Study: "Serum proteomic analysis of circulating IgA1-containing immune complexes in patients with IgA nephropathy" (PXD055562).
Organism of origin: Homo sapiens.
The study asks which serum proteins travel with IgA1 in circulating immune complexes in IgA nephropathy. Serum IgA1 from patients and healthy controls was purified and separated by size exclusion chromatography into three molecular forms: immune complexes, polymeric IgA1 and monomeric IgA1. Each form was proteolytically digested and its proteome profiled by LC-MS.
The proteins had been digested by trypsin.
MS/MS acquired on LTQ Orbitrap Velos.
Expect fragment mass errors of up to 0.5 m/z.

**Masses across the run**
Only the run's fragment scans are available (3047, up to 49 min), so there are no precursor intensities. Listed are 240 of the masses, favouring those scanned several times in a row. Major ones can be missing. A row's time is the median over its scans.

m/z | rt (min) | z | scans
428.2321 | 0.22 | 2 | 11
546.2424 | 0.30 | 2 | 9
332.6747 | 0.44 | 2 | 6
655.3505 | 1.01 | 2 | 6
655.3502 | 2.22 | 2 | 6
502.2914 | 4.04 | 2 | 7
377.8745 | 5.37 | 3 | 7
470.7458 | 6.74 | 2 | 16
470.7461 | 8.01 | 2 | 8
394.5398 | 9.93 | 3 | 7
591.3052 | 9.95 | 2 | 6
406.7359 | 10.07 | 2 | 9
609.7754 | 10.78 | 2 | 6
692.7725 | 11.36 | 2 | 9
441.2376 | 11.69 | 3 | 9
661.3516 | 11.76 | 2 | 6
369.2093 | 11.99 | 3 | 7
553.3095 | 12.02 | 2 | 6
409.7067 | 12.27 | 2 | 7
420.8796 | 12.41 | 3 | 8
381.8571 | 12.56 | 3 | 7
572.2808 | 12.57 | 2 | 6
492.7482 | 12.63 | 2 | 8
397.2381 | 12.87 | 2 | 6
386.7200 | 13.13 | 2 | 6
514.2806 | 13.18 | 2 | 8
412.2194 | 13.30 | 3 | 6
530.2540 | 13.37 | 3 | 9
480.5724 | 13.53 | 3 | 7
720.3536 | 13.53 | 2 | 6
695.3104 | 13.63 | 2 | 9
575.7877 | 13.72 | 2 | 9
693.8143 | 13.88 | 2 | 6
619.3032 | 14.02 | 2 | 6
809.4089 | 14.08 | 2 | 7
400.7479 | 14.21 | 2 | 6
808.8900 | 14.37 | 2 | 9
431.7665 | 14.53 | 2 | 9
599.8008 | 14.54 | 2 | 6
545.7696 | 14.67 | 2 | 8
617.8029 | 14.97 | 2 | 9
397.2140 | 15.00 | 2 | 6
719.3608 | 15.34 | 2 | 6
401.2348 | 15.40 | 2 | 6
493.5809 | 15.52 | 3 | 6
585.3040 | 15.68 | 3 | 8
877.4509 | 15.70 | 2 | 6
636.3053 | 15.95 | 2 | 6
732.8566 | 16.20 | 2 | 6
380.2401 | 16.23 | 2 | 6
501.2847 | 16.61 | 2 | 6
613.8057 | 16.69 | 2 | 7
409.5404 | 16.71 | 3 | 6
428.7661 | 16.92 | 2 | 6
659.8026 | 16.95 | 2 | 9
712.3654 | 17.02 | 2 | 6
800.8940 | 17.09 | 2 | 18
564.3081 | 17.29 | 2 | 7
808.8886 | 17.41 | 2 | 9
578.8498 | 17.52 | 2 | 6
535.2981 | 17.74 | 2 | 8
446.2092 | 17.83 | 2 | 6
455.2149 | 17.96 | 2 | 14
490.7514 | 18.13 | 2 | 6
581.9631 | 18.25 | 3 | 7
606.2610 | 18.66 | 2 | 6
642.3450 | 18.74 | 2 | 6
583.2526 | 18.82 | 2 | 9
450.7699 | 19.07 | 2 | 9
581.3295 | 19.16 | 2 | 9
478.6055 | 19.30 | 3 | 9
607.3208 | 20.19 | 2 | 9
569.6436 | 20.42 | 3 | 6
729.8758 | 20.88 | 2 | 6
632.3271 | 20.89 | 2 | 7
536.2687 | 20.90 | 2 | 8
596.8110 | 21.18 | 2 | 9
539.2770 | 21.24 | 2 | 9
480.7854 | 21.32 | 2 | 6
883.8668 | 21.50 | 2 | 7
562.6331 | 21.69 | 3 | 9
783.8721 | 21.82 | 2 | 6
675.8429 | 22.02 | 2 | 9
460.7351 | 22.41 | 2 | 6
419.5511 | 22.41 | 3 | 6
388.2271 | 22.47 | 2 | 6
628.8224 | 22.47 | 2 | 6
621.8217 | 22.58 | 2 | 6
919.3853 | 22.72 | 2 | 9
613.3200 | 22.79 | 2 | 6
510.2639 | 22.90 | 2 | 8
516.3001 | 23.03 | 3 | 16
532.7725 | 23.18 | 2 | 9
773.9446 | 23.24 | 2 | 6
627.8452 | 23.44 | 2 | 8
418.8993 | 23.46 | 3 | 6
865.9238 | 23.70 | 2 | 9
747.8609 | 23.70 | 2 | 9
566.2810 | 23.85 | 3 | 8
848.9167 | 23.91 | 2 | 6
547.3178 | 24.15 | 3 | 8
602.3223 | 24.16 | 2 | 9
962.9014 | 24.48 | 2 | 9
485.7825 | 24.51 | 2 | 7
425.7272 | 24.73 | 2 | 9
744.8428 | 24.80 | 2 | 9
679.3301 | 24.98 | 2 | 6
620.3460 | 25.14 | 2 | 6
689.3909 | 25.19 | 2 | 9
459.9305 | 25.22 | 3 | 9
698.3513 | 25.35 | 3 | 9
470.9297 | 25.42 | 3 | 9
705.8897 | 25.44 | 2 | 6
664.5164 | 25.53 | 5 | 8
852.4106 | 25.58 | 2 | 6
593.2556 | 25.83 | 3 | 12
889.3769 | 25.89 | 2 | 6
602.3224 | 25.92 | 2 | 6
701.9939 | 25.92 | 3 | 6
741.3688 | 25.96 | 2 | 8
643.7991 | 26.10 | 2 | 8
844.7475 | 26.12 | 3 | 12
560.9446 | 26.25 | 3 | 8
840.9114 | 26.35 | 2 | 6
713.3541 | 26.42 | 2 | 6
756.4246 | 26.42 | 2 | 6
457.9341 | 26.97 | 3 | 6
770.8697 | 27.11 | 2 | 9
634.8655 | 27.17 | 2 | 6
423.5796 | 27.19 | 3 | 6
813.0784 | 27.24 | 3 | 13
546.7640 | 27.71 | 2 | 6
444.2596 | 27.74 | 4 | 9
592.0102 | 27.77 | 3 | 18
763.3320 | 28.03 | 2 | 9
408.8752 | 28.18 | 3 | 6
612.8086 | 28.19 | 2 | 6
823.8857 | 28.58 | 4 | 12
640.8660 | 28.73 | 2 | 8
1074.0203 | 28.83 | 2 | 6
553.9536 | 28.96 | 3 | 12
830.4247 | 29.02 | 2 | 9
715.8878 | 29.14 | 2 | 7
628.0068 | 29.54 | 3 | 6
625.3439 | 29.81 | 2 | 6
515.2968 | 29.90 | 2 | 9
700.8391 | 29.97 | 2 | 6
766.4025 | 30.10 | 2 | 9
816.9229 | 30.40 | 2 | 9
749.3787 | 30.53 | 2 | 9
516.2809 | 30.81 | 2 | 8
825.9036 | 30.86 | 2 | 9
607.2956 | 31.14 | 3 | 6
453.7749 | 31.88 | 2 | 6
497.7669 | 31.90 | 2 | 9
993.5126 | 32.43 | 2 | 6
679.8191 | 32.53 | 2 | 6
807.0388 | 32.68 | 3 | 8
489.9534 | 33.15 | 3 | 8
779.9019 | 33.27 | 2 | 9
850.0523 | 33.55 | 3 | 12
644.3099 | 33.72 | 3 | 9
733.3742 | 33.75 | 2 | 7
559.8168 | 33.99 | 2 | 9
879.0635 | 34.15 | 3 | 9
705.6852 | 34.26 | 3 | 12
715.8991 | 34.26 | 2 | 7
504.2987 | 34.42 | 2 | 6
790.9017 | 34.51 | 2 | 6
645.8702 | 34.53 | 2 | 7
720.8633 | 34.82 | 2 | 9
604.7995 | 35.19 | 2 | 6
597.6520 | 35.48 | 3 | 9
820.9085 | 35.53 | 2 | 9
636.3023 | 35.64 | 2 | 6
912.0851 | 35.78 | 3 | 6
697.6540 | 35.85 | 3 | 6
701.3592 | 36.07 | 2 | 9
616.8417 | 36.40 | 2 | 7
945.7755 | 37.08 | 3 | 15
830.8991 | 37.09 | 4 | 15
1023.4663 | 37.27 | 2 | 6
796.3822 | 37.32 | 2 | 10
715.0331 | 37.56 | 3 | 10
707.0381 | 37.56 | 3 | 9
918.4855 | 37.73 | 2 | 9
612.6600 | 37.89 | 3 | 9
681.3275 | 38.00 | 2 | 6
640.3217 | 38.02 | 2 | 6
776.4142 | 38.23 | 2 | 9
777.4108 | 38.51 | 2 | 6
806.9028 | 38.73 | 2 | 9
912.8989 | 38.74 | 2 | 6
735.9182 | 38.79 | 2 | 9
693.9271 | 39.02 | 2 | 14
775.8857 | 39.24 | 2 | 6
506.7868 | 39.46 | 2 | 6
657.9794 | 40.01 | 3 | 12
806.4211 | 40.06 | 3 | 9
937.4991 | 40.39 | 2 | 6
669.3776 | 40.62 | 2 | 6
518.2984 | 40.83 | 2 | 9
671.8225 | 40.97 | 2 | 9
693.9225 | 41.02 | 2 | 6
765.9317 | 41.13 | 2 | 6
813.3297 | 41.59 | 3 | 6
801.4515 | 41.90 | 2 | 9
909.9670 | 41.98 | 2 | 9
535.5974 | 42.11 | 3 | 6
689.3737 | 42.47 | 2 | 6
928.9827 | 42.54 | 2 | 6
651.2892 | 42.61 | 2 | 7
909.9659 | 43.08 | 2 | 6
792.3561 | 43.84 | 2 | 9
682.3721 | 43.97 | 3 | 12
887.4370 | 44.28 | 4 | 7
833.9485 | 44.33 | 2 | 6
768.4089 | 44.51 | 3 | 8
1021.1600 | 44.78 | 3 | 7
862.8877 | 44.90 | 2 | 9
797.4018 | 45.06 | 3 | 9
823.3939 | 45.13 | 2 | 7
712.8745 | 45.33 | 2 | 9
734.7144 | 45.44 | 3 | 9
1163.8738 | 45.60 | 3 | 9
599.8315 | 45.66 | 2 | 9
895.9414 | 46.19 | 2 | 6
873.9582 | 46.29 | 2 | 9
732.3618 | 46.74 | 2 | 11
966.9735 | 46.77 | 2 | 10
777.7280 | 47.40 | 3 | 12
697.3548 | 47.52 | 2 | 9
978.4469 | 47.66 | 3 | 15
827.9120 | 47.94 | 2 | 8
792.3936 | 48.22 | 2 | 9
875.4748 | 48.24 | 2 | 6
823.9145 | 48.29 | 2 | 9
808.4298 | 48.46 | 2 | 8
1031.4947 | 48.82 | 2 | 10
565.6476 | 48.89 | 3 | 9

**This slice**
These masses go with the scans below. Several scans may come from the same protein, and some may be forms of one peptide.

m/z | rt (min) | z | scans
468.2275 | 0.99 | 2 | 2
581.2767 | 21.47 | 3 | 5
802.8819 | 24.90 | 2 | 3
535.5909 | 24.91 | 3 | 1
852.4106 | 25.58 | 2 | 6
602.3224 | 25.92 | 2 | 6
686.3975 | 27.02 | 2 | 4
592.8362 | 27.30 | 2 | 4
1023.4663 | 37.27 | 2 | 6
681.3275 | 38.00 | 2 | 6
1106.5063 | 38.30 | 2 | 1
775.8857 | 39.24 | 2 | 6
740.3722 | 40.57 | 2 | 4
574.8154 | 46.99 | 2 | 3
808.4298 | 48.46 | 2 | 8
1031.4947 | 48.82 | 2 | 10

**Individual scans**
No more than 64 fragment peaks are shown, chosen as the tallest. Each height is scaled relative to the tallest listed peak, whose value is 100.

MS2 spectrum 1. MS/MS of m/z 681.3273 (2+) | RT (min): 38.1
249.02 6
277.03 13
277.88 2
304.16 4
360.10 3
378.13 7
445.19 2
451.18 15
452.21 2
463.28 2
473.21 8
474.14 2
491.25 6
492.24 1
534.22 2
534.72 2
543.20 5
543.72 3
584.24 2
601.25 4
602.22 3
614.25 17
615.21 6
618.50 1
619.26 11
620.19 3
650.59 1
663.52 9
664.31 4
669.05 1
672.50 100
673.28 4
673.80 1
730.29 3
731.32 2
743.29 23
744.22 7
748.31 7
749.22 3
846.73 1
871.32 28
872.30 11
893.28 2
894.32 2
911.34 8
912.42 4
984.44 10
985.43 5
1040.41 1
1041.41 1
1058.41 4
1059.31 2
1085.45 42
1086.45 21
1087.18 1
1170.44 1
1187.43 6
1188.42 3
Ions assigned:
- 249.02: a2
- 277.03: b2
- 304.16: y2
- 360.10: b3-H2O
- 378.13: b3
- 451.18: y3
- 452.21: y3 M+1
- 473.21: b4-H2O
- 474.14: b4-H2O M+1
- 491.25: b4
- 492.24: b4 M+1
- 534.22: y8-H2O^2
- 543.20: y8^2
- 601.25: b5-H2O
- 614.25: y4
- 615.21: y4 M+1
- 619.26: b5
- 620.19: b5 M+1
- 672.50: prec-H2O^2
- 730.29: b6-H2O
- 743.29: y5
- 744.22: y5 M+1
- 748.31: b6
- 749.22: b6 M+1
- 871.32: y6
- 872.30: y6 M+1
- 893.28: b7-H2O
- 911.34: b7
- 912.42: b7 M+1
- 984.44: y7
- 985.43: y7 M+1
- 1040.41: b8-H2O
- 1041.41: b8-NH3
- 1058.41: b8
- 1059.31: b8 M+1
- 1085.45: y8
- 1086.45: y8 M+1
- 1170.44: b9-NH3
- 1187.43: b9
- 1188.42: b9 M+1
Top candidate: FETLQEYFER
Estimated confidence: 0.90

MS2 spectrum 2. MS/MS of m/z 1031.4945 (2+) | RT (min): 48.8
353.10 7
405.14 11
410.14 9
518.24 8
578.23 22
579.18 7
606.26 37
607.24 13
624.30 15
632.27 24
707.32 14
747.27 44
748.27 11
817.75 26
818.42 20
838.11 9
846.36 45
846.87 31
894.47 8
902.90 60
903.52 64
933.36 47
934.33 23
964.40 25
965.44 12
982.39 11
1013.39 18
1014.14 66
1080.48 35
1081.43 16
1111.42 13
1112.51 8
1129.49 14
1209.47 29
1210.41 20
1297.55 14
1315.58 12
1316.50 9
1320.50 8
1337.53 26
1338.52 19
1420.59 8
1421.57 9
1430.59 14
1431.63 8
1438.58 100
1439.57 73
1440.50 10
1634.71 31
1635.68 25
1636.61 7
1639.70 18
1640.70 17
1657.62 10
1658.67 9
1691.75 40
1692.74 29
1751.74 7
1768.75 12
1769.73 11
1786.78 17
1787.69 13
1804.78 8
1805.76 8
Ions assigned:
- 353.10: b3-H2O
- 405.14: y3
- 410.14: b4-H2O
- 518.24: y4
- 606.26: b6-H2O
- 624.30: b6
- 632.27: y5
- 707.32: b7-H2O
- 747.27: y6
- 748.27: y6 M+1
- 817.75: y13^2
- 846.36: y14^2
- 902.90: y15^2
- 933.36: y7
- 934.33: y7 M+1
- 964.40: b9-H2O
- 982.39: b9
- 1080.48: y8
- 1081.43: y8 M+1
- 1111.42: b10-H2O
- 1112.51: b10-H2O M+1
- 1129.49: b10
- 1209.47: y9
- 1210.41: y9 M+1
- 1297.55: b11-H2O
- 1315.58: b11
- 1316.50: b11 M+1
- 1320.50: y10-NH3
- 1337.53: y10
- 1338.52: y10 M+1
- 1420.59: y11-H2O
- 1421.57: y11-NH3
- 1430.59: b12
- 1431.63: b12 M+1
- 1438.58: y11
- 1439.57: y11 M+1
- 1634.71: y13
- 1635.68: y13 M+1
- 1639.70: b14-H2O
- 1657.62: b14
- 1658.67: b14 M+1
- 1691.75: y14
- 1692.74: y14 M+1
- 1768.75: b15-H2O
- 1786.78: b15
- 1787.69: b15 M+1
- 1804.78: y15
- 1805.76: y15 M+1
Top candidate: EQLGPVTQEFWDNLEKE
Estimated confidence: 0.99

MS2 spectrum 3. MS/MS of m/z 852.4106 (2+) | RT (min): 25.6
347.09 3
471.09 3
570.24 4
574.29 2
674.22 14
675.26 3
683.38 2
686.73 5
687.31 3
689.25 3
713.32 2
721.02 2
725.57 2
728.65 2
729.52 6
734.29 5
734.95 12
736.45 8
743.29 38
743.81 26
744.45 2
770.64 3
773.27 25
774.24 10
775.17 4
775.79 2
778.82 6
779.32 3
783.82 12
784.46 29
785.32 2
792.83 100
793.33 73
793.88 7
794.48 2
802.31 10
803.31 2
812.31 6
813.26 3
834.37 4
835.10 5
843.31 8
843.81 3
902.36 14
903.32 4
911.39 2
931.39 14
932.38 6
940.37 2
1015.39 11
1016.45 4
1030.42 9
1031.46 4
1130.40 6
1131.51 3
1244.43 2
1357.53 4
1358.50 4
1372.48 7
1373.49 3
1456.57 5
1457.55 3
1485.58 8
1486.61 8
Ions assigned:
- 347.09: b3
- 574.29: y5
- 674.22: b6
- 675.26: b6 M+1
- 689.25: y6
- 743.29: b13^2
- 773.27: b7
- 774.24: b7 M+1
- 783.82: b14-H2O^2
- 792.83: b14^2
- 802.31: y7
- 803.31: y7 M+1
- 843.31: prec-H2O^2
- 902.36: b8
- 903.32: b8 M+1
- 931.39: y8
- 932.38: y8 M+1
- 1015.39: b9
- 1016.45: b9 M+1
- 1030.42: y9
- 1031.46: y9 M+1
- 1130.40: b10
- 1131.51: b10 M+1
- 1244.43: b11
- 1357.53: y12
- 1358.50: y12 M+1
- 1372.48: b12
- 1373.49: b12 M+1
- 1485.58: b13
- 1486.61: b13 M+1
Top candidate: KCDPTEVELDNQIVT
Estimated confidence: 0.99

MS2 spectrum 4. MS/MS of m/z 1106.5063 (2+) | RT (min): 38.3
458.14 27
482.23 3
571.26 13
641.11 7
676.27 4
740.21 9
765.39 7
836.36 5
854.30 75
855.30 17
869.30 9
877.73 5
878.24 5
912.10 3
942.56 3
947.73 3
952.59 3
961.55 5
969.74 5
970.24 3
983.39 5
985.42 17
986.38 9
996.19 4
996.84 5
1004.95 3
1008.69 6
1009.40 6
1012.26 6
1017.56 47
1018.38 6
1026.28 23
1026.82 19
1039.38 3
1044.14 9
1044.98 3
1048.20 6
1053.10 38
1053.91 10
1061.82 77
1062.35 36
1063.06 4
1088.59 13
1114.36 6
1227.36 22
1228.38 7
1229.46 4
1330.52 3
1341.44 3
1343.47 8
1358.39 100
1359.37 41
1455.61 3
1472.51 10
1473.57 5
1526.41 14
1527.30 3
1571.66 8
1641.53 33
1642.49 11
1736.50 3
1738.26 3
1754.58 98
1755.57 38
Ions assigned:
- 458.14: y5
- 571.26: y6
- 641.11: b6
- 740.21: b7
- 836.36: y9-H2O
- 854.30: y9
- 855.30: y9 M+1
- 869.30: b8
- 983.39: b9
- 985.42: y10
- 986.38: y10 M+1
- 1026.28: b19^2
- 1061.82: b20^2
- 1114.36: y11
- 1227.36: b11
- 1228.38: b11 M+1
- 1330.52: a12
- 1341.44: b12-NH3
- 1343.47: y13
- 1358.39: b12
- 1359.37: b12 M+1
- 1472.51: y14
- 1473.57: y14 M+1
- 1526.41: b14
- 1527.30: b14 M+1
- 1571.66: y15
- 1641.53: b15
- 1642.49: b15 M+1
- 1754.58: b16
- 1755.57: b16 M+1
Top candidate: SHCIAEVENDEMPADLPSLAA
Estimated confidence: 0.90

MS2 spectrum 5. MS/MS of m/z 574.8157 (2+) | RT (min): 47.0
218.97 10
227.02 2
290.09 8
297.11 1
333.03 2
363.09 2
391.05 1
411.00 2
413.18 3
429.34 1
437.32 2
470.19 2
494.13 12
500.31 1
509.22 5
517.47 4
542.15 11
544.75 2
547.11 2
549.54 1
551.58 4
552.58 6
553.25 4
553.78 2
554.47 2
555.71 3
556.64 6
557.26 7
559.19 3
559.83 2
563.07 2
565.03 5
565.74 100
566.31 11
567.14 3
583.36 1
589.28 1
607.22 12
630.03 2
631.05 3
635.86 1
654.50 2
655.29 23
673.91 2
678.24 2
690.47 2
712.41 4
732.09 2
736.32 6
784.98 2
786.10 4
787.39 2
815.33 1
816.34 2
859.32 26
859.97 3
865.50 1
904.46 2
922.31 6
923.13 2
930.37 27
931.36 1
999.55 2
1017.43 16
Ions assigned:
- 218.97: y2
- 227.02: b2
- 290.09: y3
- 413.18: b4
- 494.13: y5
- 542.15: b5
- 565.74: prec-H2O^2
- 607.22: y6
- 655.29: b6
- 712.41: b7
- 736.32: y7
- 859.32: b8
- 922.31: y9
- 923.13: y9 M+1
- 930.37: b9
- 931.36: b9 M+1
- 1017.43: b10
Top candidate: ILGEELGFASL
Estimated confidence: 0.99

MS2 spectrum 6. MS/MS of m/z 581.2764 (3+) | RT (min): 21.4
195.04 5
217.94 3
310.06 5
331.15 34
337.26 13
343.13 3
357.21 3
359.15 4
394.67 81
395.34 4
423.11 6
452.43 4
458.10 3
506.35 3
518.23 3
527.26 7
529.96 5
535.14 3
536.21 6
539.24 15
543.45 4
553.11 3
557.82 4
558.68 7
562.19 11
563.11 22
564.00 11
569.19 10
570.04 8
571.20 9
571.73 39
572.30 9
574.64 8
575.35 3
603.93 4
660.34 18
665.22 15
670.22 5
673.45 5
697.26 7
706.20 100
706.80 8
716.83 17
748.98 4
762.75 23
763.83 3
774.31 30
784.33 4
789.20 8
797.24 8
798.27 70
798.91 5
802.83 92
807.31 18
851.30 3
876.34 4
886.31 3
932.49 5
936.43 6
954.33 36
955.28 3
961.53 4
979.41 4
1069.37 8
Ions assigned:
- 195.04: b2
- 310.06: b3
- 331.15: y3
- 337.26: y6^2
- 394.67: y7^2
- 423.11: b4
- 452.43: y8^2
- 518.23: b5-H2O
- 535.14: b10^2
- 536.21: b5
- 539.24: y10^2
- 603.93: y11^2
- 660.34: y12^2
- 665.22: b6
- 673.45: y6
- 706.20: b13^2
- 716.83: y13^2
- 762.75: b14^2
- 774.31: y14^2
- 798.27: b15^2
- 802.83: y15^2
- 954.33: b9
- 955.28: b9 M+1
- 1069.37: b10
Top candidate: HGDLLECADDRADLAK
Estimated confidence: 0.99

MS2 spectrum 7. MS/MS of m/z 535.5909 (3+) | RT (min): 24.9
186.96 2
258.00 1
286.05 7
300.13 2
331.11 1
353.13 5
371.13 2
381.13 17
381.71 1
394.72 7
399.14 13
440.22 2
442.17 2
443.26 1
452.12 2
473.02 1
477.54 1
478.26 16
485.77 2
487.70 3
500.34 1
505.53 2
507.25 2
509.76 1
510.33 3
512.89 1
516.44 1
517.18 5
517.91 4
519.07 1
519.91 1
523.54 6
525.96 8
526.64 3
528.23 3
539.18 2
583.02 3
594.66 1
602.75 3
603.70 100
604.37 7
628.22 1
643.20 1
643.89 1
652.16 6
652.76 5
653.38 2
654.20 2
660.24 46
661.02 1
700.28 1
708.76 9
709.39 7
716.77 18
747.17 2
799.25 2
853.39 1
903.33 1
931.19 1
Compared with scan 6, this peptide measures about 137.06 Da lighter. Recurring here: that scan's y7^2, y11^2, y12^2 and y13^2. Shifted by that mass: that scan's b4 to 286.05 (b3 here), b5 to 399.14 (b4 here), b6 to 528.23 (b5 here).
Ions assigned:
- 286.05: b3
- 371.13: a4
- 381.13: b4-H2O
- 394.72: y7^2
- 399.14: b4
- 478.26: y13^3
- 487.70: y9^2
- 510.33: b5-H2O
- 517.18: y5
- 528.23: b5
- 603.70: y11^2
- 660.24: y12^2
- 708.76: y13-NH3^2
- 716.77: y13^2
Top candidate: GDLLECADDRADLAK
Estimated confidence: 0.99

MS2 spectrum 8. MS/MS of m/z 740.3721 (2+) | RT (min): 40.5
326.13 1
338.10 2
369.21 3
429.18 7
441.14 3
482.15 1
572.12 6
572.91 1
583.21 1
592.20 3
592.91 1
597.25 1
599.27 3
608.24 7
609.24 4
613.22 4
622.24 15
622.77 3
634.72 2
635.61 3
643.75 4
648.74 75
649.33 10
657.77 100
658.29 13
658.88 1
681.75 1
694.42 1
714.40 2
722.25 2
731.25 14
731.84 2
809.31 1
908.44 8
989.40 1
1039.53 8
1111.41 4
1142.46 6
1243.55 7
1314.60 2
Ions assigned:
- 338.10: y3
- 369.21: b3
- 441.14: y4
- 572.12: y5
- 622.24: b11^2
- 648.74: b12-H2O^2
- 657.77: b12^2
- 694.42: b6
- 731.25: prec-H2O^2
- 908.44: b8
- 1039.53: b9
- 1111.41: y10
- 1142.46: b10
- 1243.55: b11
- 1314.60: b12
Top candidate: LVRPEVDVMCTAF
Estimated confidence: 0.99

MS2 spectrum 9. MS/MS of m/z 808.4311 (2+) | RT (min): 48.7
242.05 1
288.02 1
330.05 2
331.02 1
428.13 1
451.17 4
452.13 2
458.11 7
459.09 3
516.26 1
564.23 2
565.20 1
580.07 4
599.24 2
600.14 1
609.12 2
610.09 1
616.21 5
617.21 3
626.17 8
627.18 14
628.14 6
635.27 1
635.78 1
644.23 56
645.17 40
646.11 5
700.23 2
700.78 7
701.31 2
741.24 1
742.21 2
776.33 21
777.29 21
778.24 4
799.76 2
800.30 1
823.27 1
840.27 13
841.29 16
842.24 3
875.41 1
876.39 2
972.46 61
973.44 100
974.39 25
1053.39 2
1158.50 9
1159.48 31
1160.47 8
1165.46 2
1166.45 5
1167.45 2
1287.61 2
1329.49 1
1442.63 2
Ions assigned:
- 330.05: b3
- 451.17: y3
- 458.11: b4
- 459.09: b4 M+1
- 564.23: y4
- 616.21: a5
- 626.17: b5-H2O
- 627.18: b5-NH3
- 628.14: b5-NH3 M+1
- 644.23: b5
- 700.78: y11^2
- 741.24: b6
- 776.33: y6
- 840.27: b7
- 972.46: y8
- 1158.50: y9
- 1165.46: b10
Top candidate: SELQWPVPDIYLR
Estimated confidence: 0.99

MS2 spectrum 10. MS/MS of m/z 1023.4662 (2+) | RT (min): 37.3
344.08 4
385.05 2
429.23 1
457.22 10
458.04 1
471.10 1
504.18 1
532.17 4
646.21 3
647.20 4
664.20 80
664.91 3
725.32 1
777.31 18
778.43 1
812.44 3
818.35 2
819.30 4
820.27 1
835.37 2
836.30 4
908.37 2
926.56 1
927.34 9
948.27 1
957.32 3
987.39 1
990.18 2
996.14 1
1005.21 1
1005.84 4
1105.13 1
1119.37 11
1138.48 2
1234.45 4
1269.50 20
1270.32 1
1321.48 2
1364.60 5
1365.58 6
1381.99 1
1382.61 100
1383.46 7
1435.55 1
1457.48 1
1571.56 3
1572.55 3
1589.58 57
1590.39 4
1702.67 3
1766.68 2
Ions assigned:
- 344.08: b3
- 457.22: b4
- 458.04: b4 M+1
- 646.21: y6-H2O
- 647.20: y6-NH3
- 664.20: y6
- 725.32: b7
- 777.31: y7
- 778.43: y7 M+1
- 812.44: b8
- 908.37: y8
- 927.34: b9
- 1119.37: y10
- 1138.48: b11
- 1234.45: y11
- 1269.50: b12
- 1270.32: b12 M+1
- 1321.48: y12
- 1364.60: b13-H2O
- 1365.58: b13-NH3
- 1382.61: b13
- 1383.46: b13 M+1
- 1571.56: y15-H2O
- 1589.58: y15
- 1590.39: y15 M+1
- 1702.67: y16
Top candidate: TLEIPGNSDPNMIPDGDFN
Estimated confidence: 0.99

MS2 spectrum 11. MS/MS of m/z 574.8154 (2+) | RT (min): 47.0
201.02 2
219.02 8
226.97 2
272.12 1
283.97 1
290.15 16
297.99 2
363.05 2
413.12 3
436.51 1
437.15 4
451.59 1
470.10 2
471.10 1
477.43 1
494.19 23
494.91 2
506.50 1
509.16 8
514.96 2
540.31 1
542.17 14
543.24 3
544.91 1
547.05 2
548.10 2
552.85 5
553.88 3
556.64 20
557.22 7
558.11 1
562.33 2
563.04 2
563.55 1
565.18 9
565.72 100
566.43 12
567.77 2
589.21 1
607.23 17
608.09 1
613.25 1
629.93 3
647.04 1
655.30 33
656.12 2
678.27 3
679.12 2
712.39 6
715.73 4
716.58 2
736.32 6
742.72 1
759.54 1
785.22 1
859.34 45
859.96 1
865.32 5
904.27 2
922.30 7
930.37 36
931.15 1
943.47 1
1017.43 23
Same precursor as scan 5 and at about the same time. Recurring here: that scan's b9, b10, y2, y3, y5, y6, y7 and y9.
Ions assigned:
- 219.02: y2
- 226.97: b2
- 290.15: y3
- 413.12: b4
- 437.15: y4
- 494.19: y5
- 542.17: b5
- 543.24: b5 M+1
- 565.72: prec-H2O^2
- 607.23: y6
- 608.09: y6 M+1
- 655.30: b6
- 656.12: b6 M+1
- 712.39: b7
- 736.32: y7
- 859.34: b8
- 865.32: y8
- 904.27: y9-H2O
- 922.30: y9
- 930.37: b9
- 1017.43: b10
Top candidate: ILGEELGFASL
Estimated confidence: 0.99

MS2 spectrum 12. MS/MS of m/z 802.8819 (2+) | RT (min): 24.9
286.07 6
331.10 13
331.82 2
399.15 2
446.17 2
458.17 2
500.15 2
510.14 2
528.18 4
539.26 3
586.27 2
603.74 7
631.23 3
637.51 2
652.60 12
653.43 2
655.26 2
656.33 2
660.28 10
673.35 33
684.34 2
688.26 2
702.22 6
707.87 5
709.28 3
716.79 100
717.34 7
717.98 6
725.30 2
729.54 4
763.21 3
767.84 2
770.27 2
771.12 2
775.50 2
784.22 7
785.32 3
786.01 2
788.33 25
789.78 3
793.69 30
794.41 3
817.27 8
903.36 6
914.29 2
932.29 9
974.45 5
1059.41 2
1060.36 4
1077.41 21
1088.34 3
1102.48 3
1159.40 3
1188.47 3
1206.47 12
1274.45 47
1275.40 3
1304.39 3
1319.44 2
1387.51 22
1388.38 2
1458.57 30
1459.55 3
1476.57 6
Same neutral mass as scan 7, at another charge and at about the same time. The peaks in common include that scan's b3, b4, b5, y11^2, y12^2 and y13^2.
Ions assigned:
- 286.07: b3
- 331.10: y3
- 399.15: b4
- 446.17: y4
- 510.14: b5-H2O
- 528.18: b5
- 539.26: y10^2
- 603.74: y11^2
- 631.23: b6
- 656.33: y6-NH3
- 660.28: y12^2
- 673.35: y6
- 702.22: b7
- 716.79: y13^2
- 770.27: y7-H2O
- 788.33: y7
- 793.69: prec-H2O^2
- 817.27: b8
- 903.36: y8
- 914.29: b9-H2O
- 932.29: b9
- 974.45: y9
- 1059.41: y10-H2O
- 1077.41: y10
- 1088.34: b10
- 1159.40: b11
- 1188.47: y11-H2O
- 1206.47: y11
- 1274.45: b12
- 1275.40: b12 M+1
- 1319.44: y12
- 1387.51: b13
- 1388.38: b13 M+1
- 1458.57: b14
- 1459.55: b14 M+1
Top candidate: GDLLECADDRADLAK
Estimated confidence: 0.99

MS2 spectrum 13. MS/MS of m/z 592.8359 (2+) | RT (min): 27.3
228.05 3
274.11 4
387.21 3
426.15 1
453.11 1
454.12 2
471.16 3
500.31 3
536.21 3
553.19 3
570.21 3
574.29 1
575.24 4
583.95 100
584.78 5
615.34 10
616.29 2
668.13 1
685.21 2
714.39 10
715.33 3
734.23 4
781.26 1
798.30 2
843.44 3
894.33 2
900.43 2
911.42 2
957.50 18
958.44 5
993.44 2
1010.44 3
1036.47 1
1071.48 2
Ions assigned:
- 228.05: b2
- 454.12: b4-NH3
- 471.16: b4
- 500.31: y4-H2O
- 553.19: b5-NH3
- 570.21: b5
- 583.95: prec-H2O^2
- 615.34: y5
- 616.29: y5 M+1
- 714.39: y6
- 715.33: y6 M+1
- 957.50: y8
- 958.44: y8 M+1
- 993.44: b9-NH3
- 1010.44: b9
Top candidate: VQSRVPTLER
Estimated confidence: 0.45
Other candidates: something unlisted, probability 0.55

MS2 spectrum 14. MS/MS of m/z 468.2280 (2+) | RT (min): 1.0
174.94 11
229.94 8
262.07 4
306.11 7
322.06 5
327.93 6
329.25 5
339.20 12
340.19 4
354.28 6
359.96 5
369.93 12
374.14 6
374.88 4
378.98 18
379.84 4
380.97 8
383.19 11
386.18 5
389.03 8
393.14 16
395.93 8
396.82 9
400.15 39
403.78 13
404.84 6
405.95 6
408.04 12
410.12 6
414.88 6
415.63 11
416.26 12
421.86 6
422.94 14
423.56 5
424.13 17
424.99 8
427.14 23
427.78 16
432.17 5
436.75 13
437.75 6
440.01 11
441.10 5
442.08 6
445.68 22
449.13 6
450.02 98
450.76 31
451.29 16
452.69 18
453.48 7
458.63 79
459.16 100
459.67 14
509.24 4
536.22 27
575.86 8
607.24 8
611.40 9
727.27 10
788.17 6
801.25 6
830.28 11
Ions assigned:
- 229.94: b2
- 329.25: b3
- 383.19: b4-NH3
- 400.15: b4
- 459.16: prec-H2O^2
- 536.22: y5
- 607.24: y6
- 727.27: b7
- 830.28: b8
Top candidate: KTVAPTECS
Estimated confidence: 0.95

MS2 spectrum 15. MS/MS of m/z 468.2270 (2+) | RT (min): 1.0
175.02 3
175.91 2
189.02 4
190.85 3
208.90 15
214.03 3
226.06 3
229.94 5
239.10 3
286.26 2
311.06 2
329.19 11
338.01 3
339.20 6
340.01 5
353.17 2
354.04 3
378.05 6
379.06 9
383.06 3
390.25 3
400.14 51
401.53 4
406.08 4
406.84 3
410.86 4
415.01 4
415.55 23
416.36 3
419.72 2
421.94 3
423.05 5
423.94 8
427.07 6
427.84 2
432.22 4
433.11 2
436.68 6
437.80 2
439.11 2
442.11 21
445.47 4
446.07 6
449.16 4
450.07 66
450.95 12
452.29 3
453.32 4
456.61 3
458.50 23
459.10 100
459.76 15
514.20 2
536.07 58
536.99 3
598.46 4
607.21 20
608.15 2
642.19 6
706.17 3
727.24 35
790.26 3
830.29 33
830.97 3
Same precursor as scan 14 and at about the same time. Shared peaks include that scan's b2, b3, b4, b7, b8, y5 and y6.
Ions assigned:
- 208.90: y2
- 229.94: b2
- 311.06: b3-H2O
- 329.19: b3
- 338.01: y3
- 383.06: b4-NH3
- 400.14: b4
- 415.55: b8^2
- 439.11: y4
- 459.10: prec-H2O^2
- 536.07: y5
- 536.99: y5 M+1
- 607.21: y6
- 608.15: y6 M+1
- 706.17: y7
- 727.24: b7
- 830.29: b8
Top candidate: KTVAPTECS
Estimated confidence: 0.99

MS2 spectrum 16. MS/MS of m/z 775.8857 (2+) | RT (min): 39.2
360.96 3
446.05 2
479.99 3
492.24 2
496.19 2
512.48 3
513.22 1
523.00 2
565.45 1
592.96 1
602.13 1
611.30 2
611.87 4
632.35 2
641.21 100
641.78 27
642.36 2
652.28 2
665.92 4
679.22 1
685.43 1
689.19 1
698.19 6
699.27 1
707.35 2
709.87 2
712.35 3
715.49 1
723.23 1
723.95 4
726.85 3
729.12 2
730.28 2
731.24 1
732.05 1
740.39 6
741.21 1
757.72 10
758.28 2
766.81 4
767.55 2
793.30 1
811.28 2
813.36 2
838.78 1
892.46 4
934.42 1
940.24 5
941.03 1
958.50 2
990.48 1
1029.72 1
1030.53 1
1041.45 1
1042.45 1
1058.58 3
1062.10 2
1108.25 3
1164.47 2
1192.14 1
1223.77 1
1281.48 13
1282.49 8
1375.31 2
Ions assigned:
- 360.96: y3
- 496.19: b5
- 641.21: y11^2
- 698.19: b7
- 699.27: b7 M+1
- 740.39: y6
- 741.21: y6 M+1
- 766.81: prec-H2O^2
- 1281.48: y11
- 1282.49: y11 M+1
Top candidate: VGIPEDSIFTMADR
Estimated confidence: 0.90

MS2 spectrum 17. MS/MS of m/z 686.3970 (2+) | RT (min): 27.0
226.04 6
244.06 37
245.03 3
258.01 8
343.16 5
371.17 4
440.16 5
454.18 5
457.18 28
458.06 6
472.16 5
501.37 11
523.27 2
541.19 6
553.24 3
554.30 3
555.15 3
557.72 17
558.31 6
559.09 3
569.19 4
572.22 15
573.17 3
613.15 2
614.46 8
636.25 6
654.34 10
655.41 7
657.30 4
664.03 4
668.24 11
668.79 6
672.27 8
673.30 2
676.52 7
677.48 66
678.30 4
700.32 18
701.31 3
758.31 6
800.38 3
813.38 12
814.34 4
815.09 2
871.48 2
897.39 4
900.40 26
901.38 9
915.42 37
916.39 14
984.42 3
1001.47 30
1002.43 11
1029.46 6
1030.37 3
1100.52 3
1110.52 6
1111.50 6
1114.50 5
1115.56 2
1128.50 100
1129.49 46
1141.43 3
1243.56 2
Ions assigned:
- 226.04: y2-H2O
- 244.06: y2
- 258.01: b3
- 371.17: b4
- 440.16: y4-NH3
- 454.18: b5-H2O
- 457.18: y4
- 458.06: y4 M+1
- 472.16: b5
- 501.37: y9^2
- 541.19: b6-H2O
- 555.15: y5-NH3
- 557.72: y10^2
- 572.22: y5
- 573.17: y5 M+1
- 614.46: y11^2
- 654.34: b7-H2O
- 672.27: b7
- 673.30: b7 M+1
- 677.48: prec-H2O^2
- 700.32: y6
- 701.31: y6 M+1
- 800.38: b8
- 813.38: y7
- 814.34: y7 M+1
- 897.39: b9-H2O
- 900.40: y8
- 901.38: y8 M+1
- 915.42: b9
- 916.39: b9 M+1
- 984.42: y9-NH3
- 1001.47: y9
- 1002.43: y9 M+1
- 1029.46: b10
- 1030.37: b10 M+1
- 1100.52: a11
- 1110.52: b11-H2O
- 1111.50: b11-NH3
- 1114.50: y10
- 1115.56: y10 M+1
- 1128.50: b11
- 1129.49: b11 M+1
Top candidate: SGLLTSLKDNVPK
Estimated confidence: 0.99

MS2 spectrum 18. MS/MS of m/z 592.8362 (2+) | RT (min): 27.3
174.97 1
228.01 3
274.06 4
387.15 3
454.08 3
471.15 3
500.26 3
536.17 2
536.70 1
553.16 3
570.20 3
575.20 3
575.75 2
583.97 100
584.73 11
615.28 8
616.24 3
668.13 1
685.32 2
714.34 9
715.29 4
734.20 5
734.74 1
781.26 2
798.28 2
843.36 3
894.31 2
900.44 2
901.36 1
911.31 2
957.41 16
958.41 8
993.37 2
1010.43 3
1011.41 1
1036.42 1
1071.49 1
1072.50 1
Ions assigned:
- 174.97: y1
- 228.01: b2
- 454.08: b4-NH3
- 471.15: b4
- 500.26: y4-H2O
- 553.16: b5-NH3
- 570.20: b5
- 583.97: prec-H2O^2
- 615.28: y5
- 616.24: y5 M+1
- 714.34: y6
- 715.29: y6 M+1
- 957.41: y8
- 958.41: y8 M+1
- 1010.43: b9
- 1011.41: b9 M+1
Top candidate: VQSRVPTLER
Estimated confidence: 0.30
Other candidates: something unlisted, probability 0.70

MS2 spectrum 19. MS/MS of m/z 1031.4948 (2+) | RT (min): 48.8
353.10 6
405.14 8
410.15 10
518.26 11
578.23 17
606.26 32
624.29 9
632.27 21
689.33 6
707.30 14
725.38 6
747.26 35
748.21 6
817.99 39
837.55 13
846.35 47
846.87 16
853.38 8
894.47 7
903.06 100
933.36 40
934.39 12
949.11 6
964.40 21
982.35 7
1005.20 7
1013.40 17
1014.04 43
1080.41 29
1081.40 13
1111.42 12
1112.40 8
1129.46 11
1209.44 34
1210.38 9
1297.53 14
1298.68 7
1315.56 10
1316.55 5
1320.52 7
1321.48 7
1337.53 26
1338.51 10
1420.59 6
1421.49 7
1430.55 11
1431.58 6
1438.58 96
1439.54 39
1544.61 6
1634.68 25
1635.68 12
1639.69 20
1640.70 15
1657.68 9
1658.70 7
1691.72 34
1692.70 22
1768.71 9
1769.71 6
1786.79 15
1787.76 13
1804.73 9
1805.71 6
The same precursor as scan 2 and at about the same time. Shared peaks include scan 2's y10, y11, y13, y13^2, y14, y14^2, y15 and y15^2.
Ions assigned:
- 353.10: b3-H2O
- 405.14: y3
- 410.15: b4-H2O
- 518.26: y4
- 606.26: b6-H2O
- 624.29: b6
- 632.27: y5
- 707.30: b7-H2O
- 725.38: b7
- 747.26: y6
- 748.21: y6 M+1
- 817.99: y13^2
- 837.55: y14-H2O^2
- 846.35: y14^2
- 853.38: b8
- 903.06: y15^2
- 933.36: y7
- 934.39: y7 M+1
- 964.40: b9-H2O
- 982.35: b9
- 1080.41: y8
- 1081.40: y8 M+1
- 1111.42: b10-H2O
- 1112.40: b10-H2O M+1
- 1129.46: b10
- 1209.44: y9
- 1210.38: y9 M+1
- 1297.53: b11-H2O
- 1315.56: b11
- 1316.55: b11 M+1
- 1320.52: y10-NH3
- 1321.48: y10-NH3 M+1
- 1337.53: y10
- 1338.51: y10 M+1
- 1420.59: y11-H2O
- 1421.49: y11-NH3
- 1430.55: b12
- 1431.58: b12 M+1
- 1438.58: y11
- 1439.54: y11 M+1
- 1544.61: b13
- 1634.68: y13
- 1635.68: y13 M+1
- 1639.69: b14-H2O
- 1657.68: b14
- 1658.70: b14 M+1
- 1691.72: y14
- 1692.70: y14 M+1
- 1768.71: b15-H2O
- 1786.79: b15
- 1804.73: y15
- 1805.71: y15 M+1
Top candidate: EQLGPVTQEFWDNLEKE
Estimated confidence: 0.99

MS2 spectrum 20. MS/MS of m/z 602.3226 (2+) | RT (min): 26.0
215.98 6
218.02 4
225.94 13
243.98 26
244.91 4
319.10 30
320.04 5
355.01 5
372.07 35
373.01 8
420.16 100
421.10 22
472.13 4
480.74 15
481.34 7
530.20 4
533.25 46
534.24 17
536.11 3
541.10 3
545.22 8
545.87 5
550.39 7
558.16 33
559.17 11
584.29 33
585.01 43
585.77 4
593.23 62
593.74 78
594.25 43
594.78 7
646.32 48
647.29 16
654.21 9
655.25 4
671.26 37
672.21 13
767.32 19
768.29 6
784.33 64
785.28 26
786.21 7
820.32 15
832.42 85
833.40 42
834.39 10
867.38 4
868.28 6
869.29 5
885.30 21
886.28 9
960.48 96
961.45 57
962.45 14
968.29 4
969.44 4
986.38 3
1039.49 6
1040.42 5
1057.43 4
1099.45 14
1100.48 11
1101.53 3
Ions assigned:
- 215.98: a2
- 218.02: y2
- 225.94: b2-H2O
- 243.98: b2
- 319.10: y3
- 355.01: b3-NH3
- 372.07: b3
- 373.01: b3 M+1
- 420.16: y4
- 421.10: y4 M+1
- 480.74: y8^2
- 530.20: a4
- 533.25: y5
- 534.24: y5 M+1
- 541.10: b4-NH3
- 545.22: y9^2
- 558.16: b4
- 559.17: b4 M+1
- 593.23: prec-H2O^2
- 646.32: y6
- 647.29: y6 M+1
- 654.21: b5-NH3
- 655.25: b5-NH3 M+1
- 671.26: b5
- 672.21: b5 M+1
- 767.32: b6-NH3
- 768.29: b6-NH3 M+1
- 784.33: b6
- 785.28: b6 M+1
- 832.42: y7
- 833.40: y7 M+1
- 867.38: b7-H2O
- 868.28: b7-NH3
- 885.30: b7
- 886.28: b7 M+1
- 960.48: y8
- 961.45: y8 M+1
- 986.38: b8
- 1039.49: b9-H2O
- 1057.43: b9
Top candidate: NEQWLLTTAK
Estimated confidence: 0.99

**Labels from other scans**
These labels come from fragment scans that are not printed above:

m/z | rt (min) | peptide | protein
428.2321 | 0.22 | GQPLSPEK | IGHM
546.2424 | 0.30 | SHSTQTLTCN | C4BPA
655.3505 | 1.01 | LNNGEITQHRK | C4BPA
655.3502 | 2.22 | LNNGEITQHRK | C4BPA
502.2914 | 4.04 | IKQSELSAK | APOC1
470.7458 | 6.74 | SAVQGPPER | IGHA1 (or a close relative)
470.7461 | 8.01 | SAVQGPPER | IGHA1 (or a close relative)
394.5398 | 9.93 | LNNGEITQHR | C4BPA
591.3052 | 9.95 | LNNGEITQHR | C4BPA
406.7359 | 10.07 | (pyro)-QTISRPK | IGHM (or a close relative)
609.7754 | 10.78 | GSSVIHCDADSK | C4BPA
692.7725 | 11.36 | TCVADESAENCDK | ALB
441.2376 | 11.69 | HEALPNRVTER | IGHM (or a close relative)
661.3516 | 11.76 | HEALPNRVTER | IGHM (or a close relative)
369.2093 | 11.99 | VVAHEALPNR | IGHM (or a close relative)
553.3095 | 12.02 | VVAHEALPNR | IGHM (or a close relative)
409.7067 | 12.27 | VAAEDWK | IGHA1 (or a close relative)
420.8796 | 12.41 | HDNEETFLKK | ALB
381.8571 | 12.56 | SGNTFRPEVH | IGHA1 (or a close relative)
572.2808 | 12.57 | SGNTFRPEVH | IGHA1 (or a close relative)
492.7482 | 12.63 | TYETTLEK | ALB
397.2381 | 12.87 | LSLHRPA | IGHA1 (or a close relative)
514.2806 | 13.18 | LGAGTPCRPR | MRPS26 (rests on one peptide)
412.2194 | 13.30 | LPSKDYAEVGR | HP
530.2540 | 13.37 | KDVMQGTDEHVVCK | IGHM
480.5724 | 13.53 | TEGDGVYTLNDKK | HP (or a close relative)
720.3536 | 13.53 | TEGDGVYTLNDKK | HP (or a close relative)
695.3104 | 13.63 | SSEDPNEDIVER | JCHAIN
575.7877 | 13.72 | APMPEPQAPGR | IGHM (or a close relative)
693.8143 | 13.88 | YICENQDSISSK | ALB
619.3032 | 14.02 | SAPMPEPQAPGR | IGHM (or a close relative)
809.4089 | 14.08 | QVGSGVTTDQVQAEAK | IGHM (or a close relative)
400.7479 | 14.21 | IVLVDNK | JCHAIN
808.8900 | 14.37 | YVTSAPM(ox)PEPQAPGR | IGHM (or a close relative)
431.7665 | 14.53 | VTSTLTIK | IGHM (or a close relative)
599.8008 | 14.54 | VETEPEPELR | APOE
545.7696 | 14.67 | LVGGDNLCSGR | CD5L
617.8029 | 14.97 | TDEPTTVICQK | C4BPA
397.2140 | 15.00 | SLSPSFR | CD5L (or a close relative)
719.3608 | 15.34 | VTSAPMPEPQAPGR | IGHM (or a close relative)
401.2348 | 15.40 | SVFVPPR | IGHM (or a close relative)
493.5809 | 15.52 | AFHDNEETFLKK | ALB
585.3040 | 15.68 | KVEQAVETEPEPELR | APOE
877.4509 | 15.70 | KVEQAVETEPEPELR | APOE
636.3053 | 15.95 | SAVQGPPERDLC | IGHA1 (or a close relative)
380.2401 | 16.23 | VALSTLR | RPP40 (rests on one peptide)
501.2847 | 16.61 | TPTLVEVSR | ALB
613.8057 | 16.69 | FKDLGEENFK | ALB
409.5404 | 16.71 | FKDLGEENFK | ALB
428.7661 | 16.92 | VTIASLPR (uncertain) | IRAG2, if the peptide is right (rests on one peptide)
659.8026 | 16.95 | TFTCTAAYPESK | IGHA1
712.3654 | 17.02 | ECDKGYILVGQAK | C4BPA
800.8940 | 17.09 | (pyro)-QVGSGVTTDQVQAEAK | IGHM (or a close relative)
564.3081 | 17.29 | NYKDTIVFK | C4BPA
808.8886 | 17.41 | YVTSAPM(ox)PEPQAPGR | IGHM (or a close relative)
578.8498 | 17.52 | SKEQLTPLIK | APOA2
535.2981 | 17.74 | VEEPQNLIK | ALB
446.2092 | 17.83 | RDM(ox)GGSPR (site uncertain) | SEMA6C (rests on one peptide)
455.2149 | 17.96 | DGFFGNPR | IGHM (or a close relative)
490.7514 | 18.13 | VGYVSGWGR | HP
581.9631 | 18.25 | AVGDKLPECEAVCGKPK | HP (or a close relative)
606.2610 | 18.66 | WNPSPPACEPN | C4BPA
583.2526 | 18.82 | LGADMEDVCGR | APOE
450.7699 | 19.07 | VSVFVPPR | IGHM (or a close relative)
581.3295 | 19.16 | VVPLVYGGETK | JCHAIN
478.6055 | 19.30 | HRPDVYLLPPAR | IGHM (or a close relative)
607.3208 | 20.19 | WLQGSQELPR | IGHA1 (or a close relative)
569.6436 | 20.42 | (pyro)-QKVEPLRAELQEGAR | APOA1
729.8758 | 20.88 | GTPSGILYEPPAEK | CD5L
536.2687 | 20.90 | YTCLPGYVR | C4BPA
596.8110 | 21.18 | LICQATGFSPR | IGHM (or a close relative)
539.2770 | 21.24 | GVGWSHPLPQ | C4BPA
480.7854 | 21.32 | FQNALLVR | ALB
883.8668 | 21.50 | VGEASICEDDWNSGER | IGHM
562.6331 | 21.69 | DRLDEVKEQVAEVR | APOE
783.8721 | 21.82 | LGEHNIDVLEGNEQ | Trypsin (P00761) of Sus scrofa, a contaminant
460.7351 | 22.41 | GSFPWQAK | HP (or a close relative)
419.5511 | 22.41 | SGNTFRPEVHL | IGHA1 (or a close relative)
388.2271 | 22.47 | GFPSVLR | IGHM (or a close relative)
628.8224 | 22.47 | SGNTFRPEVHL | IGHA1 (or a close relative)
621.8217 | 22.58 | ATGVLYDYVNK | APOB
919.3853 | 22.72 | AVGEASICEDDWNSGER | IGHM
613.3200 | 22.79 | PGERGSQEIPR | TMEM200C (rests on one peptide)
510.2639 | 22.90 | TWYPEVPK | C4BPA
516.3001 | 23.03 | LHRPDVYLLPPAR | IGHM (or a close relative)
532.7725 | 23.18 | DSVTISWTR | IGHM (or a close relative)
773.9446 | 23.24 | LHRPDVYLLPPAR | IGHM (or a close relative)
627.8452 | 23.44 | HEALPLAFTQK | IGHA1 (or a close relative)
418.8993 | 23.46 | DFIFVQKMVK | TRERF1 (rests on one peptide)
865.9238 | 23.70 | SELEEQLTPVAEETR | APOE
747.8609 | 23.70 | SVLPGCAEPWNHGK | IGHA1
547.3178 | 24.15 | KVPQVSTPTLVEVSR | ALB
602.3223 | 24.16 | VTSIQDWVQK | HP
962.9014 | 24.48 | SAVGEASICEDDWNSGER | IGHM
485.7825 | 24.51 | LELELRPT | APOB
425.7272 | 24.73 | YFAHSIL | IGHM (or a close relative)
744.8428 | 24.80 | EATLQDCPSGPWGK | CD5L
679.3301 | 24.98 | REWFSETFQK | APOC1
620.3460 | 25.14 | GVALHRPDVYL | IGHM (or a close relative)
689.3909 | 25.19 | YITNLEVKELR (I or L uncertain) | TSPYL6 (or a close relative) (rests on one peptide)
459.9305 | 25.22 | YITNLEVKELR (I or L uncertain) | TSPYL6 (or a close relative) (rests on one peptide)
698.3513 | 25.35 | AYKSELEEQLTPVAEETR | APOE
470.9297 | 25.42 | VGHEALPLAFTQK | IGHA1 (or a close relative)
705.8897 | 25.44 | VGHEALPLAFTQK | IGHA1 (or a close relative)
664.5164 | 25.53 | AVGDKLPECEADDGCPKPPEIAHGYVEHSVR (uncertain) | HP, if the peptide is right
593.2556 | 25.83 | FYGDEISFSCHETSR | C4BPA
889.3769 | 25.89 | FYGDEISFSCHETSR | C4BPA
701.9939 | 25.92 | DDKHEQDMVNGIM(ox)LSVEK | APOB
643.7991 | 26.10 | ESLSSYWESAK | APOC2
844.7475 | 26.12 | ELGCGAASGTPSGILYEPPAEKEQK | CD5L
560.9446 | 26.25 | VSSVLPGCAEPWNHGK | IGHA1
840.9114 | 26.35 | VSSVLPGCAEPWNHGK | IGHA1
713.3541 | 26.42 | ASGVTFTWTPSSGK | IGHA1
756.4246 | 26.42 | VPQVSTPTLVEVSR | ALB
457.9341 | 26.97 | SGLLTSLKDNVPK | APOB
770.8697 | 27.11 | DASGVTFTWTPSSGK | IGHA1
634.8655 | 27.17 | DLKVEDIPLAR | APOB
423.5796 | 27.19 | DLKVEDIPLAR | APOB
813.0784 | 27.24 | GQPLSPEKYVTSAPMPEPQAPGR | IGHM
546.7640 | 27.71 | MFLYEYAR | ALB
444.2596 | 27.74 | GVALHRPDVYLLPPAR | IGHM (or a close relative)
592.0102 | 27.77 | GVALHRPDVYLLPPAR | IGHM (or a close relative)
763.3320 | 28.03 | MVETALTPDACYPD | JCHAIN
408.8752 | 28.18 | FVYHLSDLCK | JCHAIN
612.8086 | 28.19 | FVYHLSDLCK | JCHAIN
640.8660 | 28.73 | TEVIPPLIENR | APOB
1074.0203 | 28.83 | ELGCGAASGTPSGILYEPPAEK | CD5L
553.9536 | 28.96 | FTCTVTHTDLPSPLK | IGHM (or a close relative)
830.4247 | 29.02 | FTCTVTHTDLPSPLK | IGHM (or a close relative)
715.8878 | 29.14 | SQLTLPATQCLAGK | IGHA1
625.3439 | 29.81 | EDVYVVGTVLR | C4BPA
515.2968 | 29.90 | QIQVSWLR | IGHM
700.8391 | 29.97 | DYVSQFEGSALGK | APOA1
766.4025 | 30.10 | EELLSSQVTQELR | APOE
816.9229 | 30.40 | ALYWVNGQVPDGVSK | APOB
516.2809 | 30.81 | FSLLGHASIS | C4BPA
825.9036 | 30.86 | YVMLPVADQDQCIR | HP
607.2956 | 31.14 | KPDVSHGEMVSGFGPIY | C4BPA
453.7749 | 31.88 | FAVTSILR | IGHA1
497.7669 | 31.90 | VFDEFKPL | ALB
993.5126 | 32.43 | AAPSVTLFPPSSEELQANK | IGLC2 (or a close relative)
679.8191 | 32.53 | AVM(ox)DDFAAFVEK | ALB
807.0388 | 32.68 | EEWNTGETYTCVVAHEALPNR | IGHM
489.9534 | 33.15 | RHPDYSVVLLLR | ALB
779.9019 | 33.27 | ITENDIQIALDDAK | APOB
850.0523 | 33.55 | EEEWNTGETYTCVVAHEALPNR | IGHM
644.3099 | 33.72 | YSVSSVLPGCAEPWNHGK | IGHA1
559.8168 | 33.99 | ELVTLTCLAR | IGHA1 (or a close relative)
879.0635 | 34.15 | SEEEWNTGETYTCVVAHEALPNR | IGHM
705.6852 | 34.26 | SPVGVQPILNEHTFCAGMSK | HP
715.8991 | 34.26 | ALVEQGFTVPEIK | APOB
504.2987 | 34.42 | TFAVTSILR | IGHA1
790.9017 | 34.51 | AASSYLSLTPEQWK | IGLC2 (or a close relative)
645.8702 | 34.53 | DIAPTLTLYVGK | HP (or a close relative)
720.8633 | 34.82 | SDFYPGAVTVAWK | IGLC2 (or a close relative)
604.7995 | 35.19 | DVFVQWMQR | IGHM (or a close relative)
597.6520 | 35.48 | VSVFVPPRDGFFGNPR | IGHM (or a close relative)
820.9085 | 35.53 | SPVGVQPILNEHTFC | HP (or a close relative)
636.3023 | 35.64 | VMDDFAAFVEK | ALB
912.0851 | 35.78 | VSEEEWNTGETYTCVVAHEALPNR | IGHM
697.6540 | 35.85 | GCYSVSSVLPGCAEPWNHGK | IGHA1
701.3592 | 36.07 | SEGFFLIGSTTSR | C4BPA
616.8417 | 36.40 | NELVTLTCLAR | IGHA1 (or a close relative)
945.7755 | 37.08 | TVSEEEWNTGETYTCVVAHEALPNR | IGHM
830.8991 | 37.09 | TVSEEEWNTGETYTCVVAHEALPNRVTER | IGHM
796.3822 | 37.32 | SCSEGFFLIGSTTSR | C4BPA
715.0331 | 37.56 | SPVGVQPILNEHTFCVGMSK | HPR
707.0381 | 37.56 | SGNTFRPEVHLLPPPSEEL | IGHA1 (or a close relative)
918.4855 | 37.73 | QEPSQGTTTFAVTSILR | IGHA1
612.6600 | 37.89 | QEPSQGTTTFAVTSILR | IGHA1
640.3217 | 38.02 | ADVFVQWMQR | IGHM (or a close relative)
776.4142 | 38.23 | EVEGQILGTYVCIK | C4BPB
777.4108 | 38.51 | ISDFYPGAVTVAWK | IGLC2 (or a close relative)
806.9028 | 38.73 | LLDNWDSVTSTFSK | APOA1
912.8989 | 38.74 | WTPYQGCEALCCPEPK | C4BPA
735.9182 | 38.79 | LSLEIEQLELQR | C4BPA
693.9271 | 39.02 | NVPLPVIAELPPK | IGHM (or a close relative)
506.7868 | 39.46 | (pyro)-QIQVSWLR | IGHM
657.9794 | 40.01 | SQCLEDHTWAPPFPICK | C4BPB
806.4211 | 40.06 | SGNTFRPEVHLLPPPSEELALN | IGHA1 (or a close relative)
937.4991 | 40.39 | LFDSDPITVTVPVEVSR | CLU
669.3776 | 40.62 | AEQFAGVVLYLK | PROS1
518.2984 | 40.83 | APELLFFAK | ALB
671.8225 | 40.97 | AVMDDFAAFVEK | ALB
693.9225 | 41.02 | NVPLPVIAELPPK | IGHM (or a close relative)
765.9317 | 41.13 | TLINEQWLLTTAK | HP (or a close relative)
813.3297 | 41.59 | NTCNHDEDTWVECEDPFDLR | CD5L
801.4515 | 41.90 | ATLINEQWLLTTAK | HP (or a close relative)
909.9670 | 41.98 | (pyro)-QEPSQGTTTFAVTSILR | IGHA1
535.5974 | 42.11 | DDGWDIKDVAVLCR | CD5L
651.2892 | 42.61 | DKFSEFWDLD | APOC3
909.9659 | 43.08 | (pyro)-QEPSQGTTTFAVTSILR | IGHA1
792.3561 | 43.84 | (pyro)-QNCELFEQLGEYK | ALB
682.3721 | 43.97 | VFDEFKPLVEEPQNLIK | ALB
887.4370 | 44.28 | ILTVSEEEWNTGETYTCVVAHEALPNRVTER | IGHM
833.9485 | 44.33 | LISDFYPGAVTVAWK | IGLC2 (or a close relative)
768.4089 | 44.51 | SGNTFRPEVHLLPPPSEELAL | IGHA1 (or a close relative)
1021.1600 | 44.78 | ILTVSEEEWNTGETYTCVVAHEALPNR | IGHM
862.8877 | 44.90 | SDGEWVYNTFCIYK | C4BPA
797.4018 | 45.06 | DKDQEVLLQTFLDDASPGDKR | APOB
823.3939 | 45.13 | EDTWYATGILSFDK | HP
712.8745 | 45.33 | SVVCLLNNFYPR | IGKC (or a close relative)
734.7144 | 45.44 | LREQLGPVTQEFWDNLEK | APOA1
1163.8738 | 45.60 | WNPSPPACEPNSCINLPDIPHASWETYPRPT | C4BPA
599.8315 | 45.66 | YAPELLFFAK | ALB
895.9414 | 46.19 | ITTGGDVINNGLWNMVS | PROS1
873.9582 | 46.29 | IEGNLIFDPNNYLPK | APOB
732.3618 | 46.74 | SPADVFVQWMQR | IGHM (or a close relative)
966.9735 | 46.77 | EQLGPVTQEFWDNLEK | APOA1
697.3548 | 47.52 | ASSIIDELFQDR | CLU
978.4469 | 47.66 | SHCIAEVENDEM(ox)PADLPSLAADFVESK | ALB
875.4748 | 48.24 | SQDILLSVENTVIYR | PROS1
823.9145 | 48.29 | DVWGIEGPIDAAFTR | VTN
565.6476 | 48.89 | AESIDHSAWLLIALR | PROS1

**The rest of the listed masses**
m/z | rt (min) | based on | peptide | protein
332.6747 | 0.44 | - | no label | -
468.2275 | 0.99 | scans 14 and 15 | KTVAPTECS | IGLC2 (or a close relative)
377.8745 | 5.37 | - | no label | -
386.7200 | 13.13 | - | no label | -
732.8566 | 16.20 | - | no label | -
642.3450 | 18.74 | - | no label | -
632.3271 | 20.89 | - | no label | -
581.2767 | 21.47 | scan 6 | HGDLLECADDRADLAK | ALB
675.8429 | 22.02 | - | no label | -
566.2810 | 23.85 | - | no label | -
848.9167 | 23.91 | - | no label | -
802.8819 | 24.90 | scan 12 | GDLLECADDRADLAK | ALB
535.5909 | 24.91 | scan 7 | GDLLECADDRADLAK | ALB
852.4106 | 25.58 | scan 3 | KCDPTEVELDNQIVT | JCHAIN
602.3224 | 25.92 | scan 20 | NEQWLLTTAK | HP (or a close relative)
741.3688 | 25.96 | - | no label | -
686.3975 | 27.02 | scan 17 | SGLLTSLKDNVPK | APOB
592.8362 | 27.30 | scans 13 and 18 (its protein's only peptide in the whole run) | VQSRVPTLER (only a guess) | SPTBN2, if the peptide is right (rests on one peptide)
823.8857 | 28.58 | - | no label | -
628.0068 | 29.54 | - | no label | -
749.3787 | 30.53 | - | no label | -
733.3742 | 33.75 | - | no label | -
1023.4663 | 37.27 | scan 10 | TLEIPGNSDPNMIPDGDFN | C4B (or a close relative)
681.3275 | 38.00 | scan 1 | FETLQEYFER | APOB
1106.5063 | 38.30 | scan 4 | SHCIAEVENDEMPADLPSLAA | ALB
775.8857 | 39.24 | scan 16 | VGIPEDSIFTMADR | AMBP
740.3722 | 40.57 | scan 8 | LVRPEVDVMCTAF | ALB
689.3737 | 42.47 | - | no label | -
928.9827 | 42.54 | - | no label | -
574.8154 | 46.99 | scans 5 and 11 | ILGEELGFASL | APOB
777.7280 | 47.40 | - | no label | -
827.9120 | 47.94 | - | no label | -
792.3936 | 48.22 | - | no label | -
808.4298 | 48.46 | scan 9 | SELQWPVPDIYLR | APOB
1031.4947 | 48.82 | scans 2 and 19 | EQLGPVTQEFWDNLEKE | APOA1

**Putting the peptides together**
- Scans 1, 5, 9, 11 and 17: 4 peptides of Apolipoprotein B-100 (APOB, P04114). These scans cover residues 779-789, 2074-2083, 2682-2694 and 4064-4076 of its 4563 residues.
- Scans 4, 6, 7, 8 and 12: 4 peptides of Albumin (ALB, P02768). These scans cover residues 139-151, 271-286 and 311-331 of its 609 residues.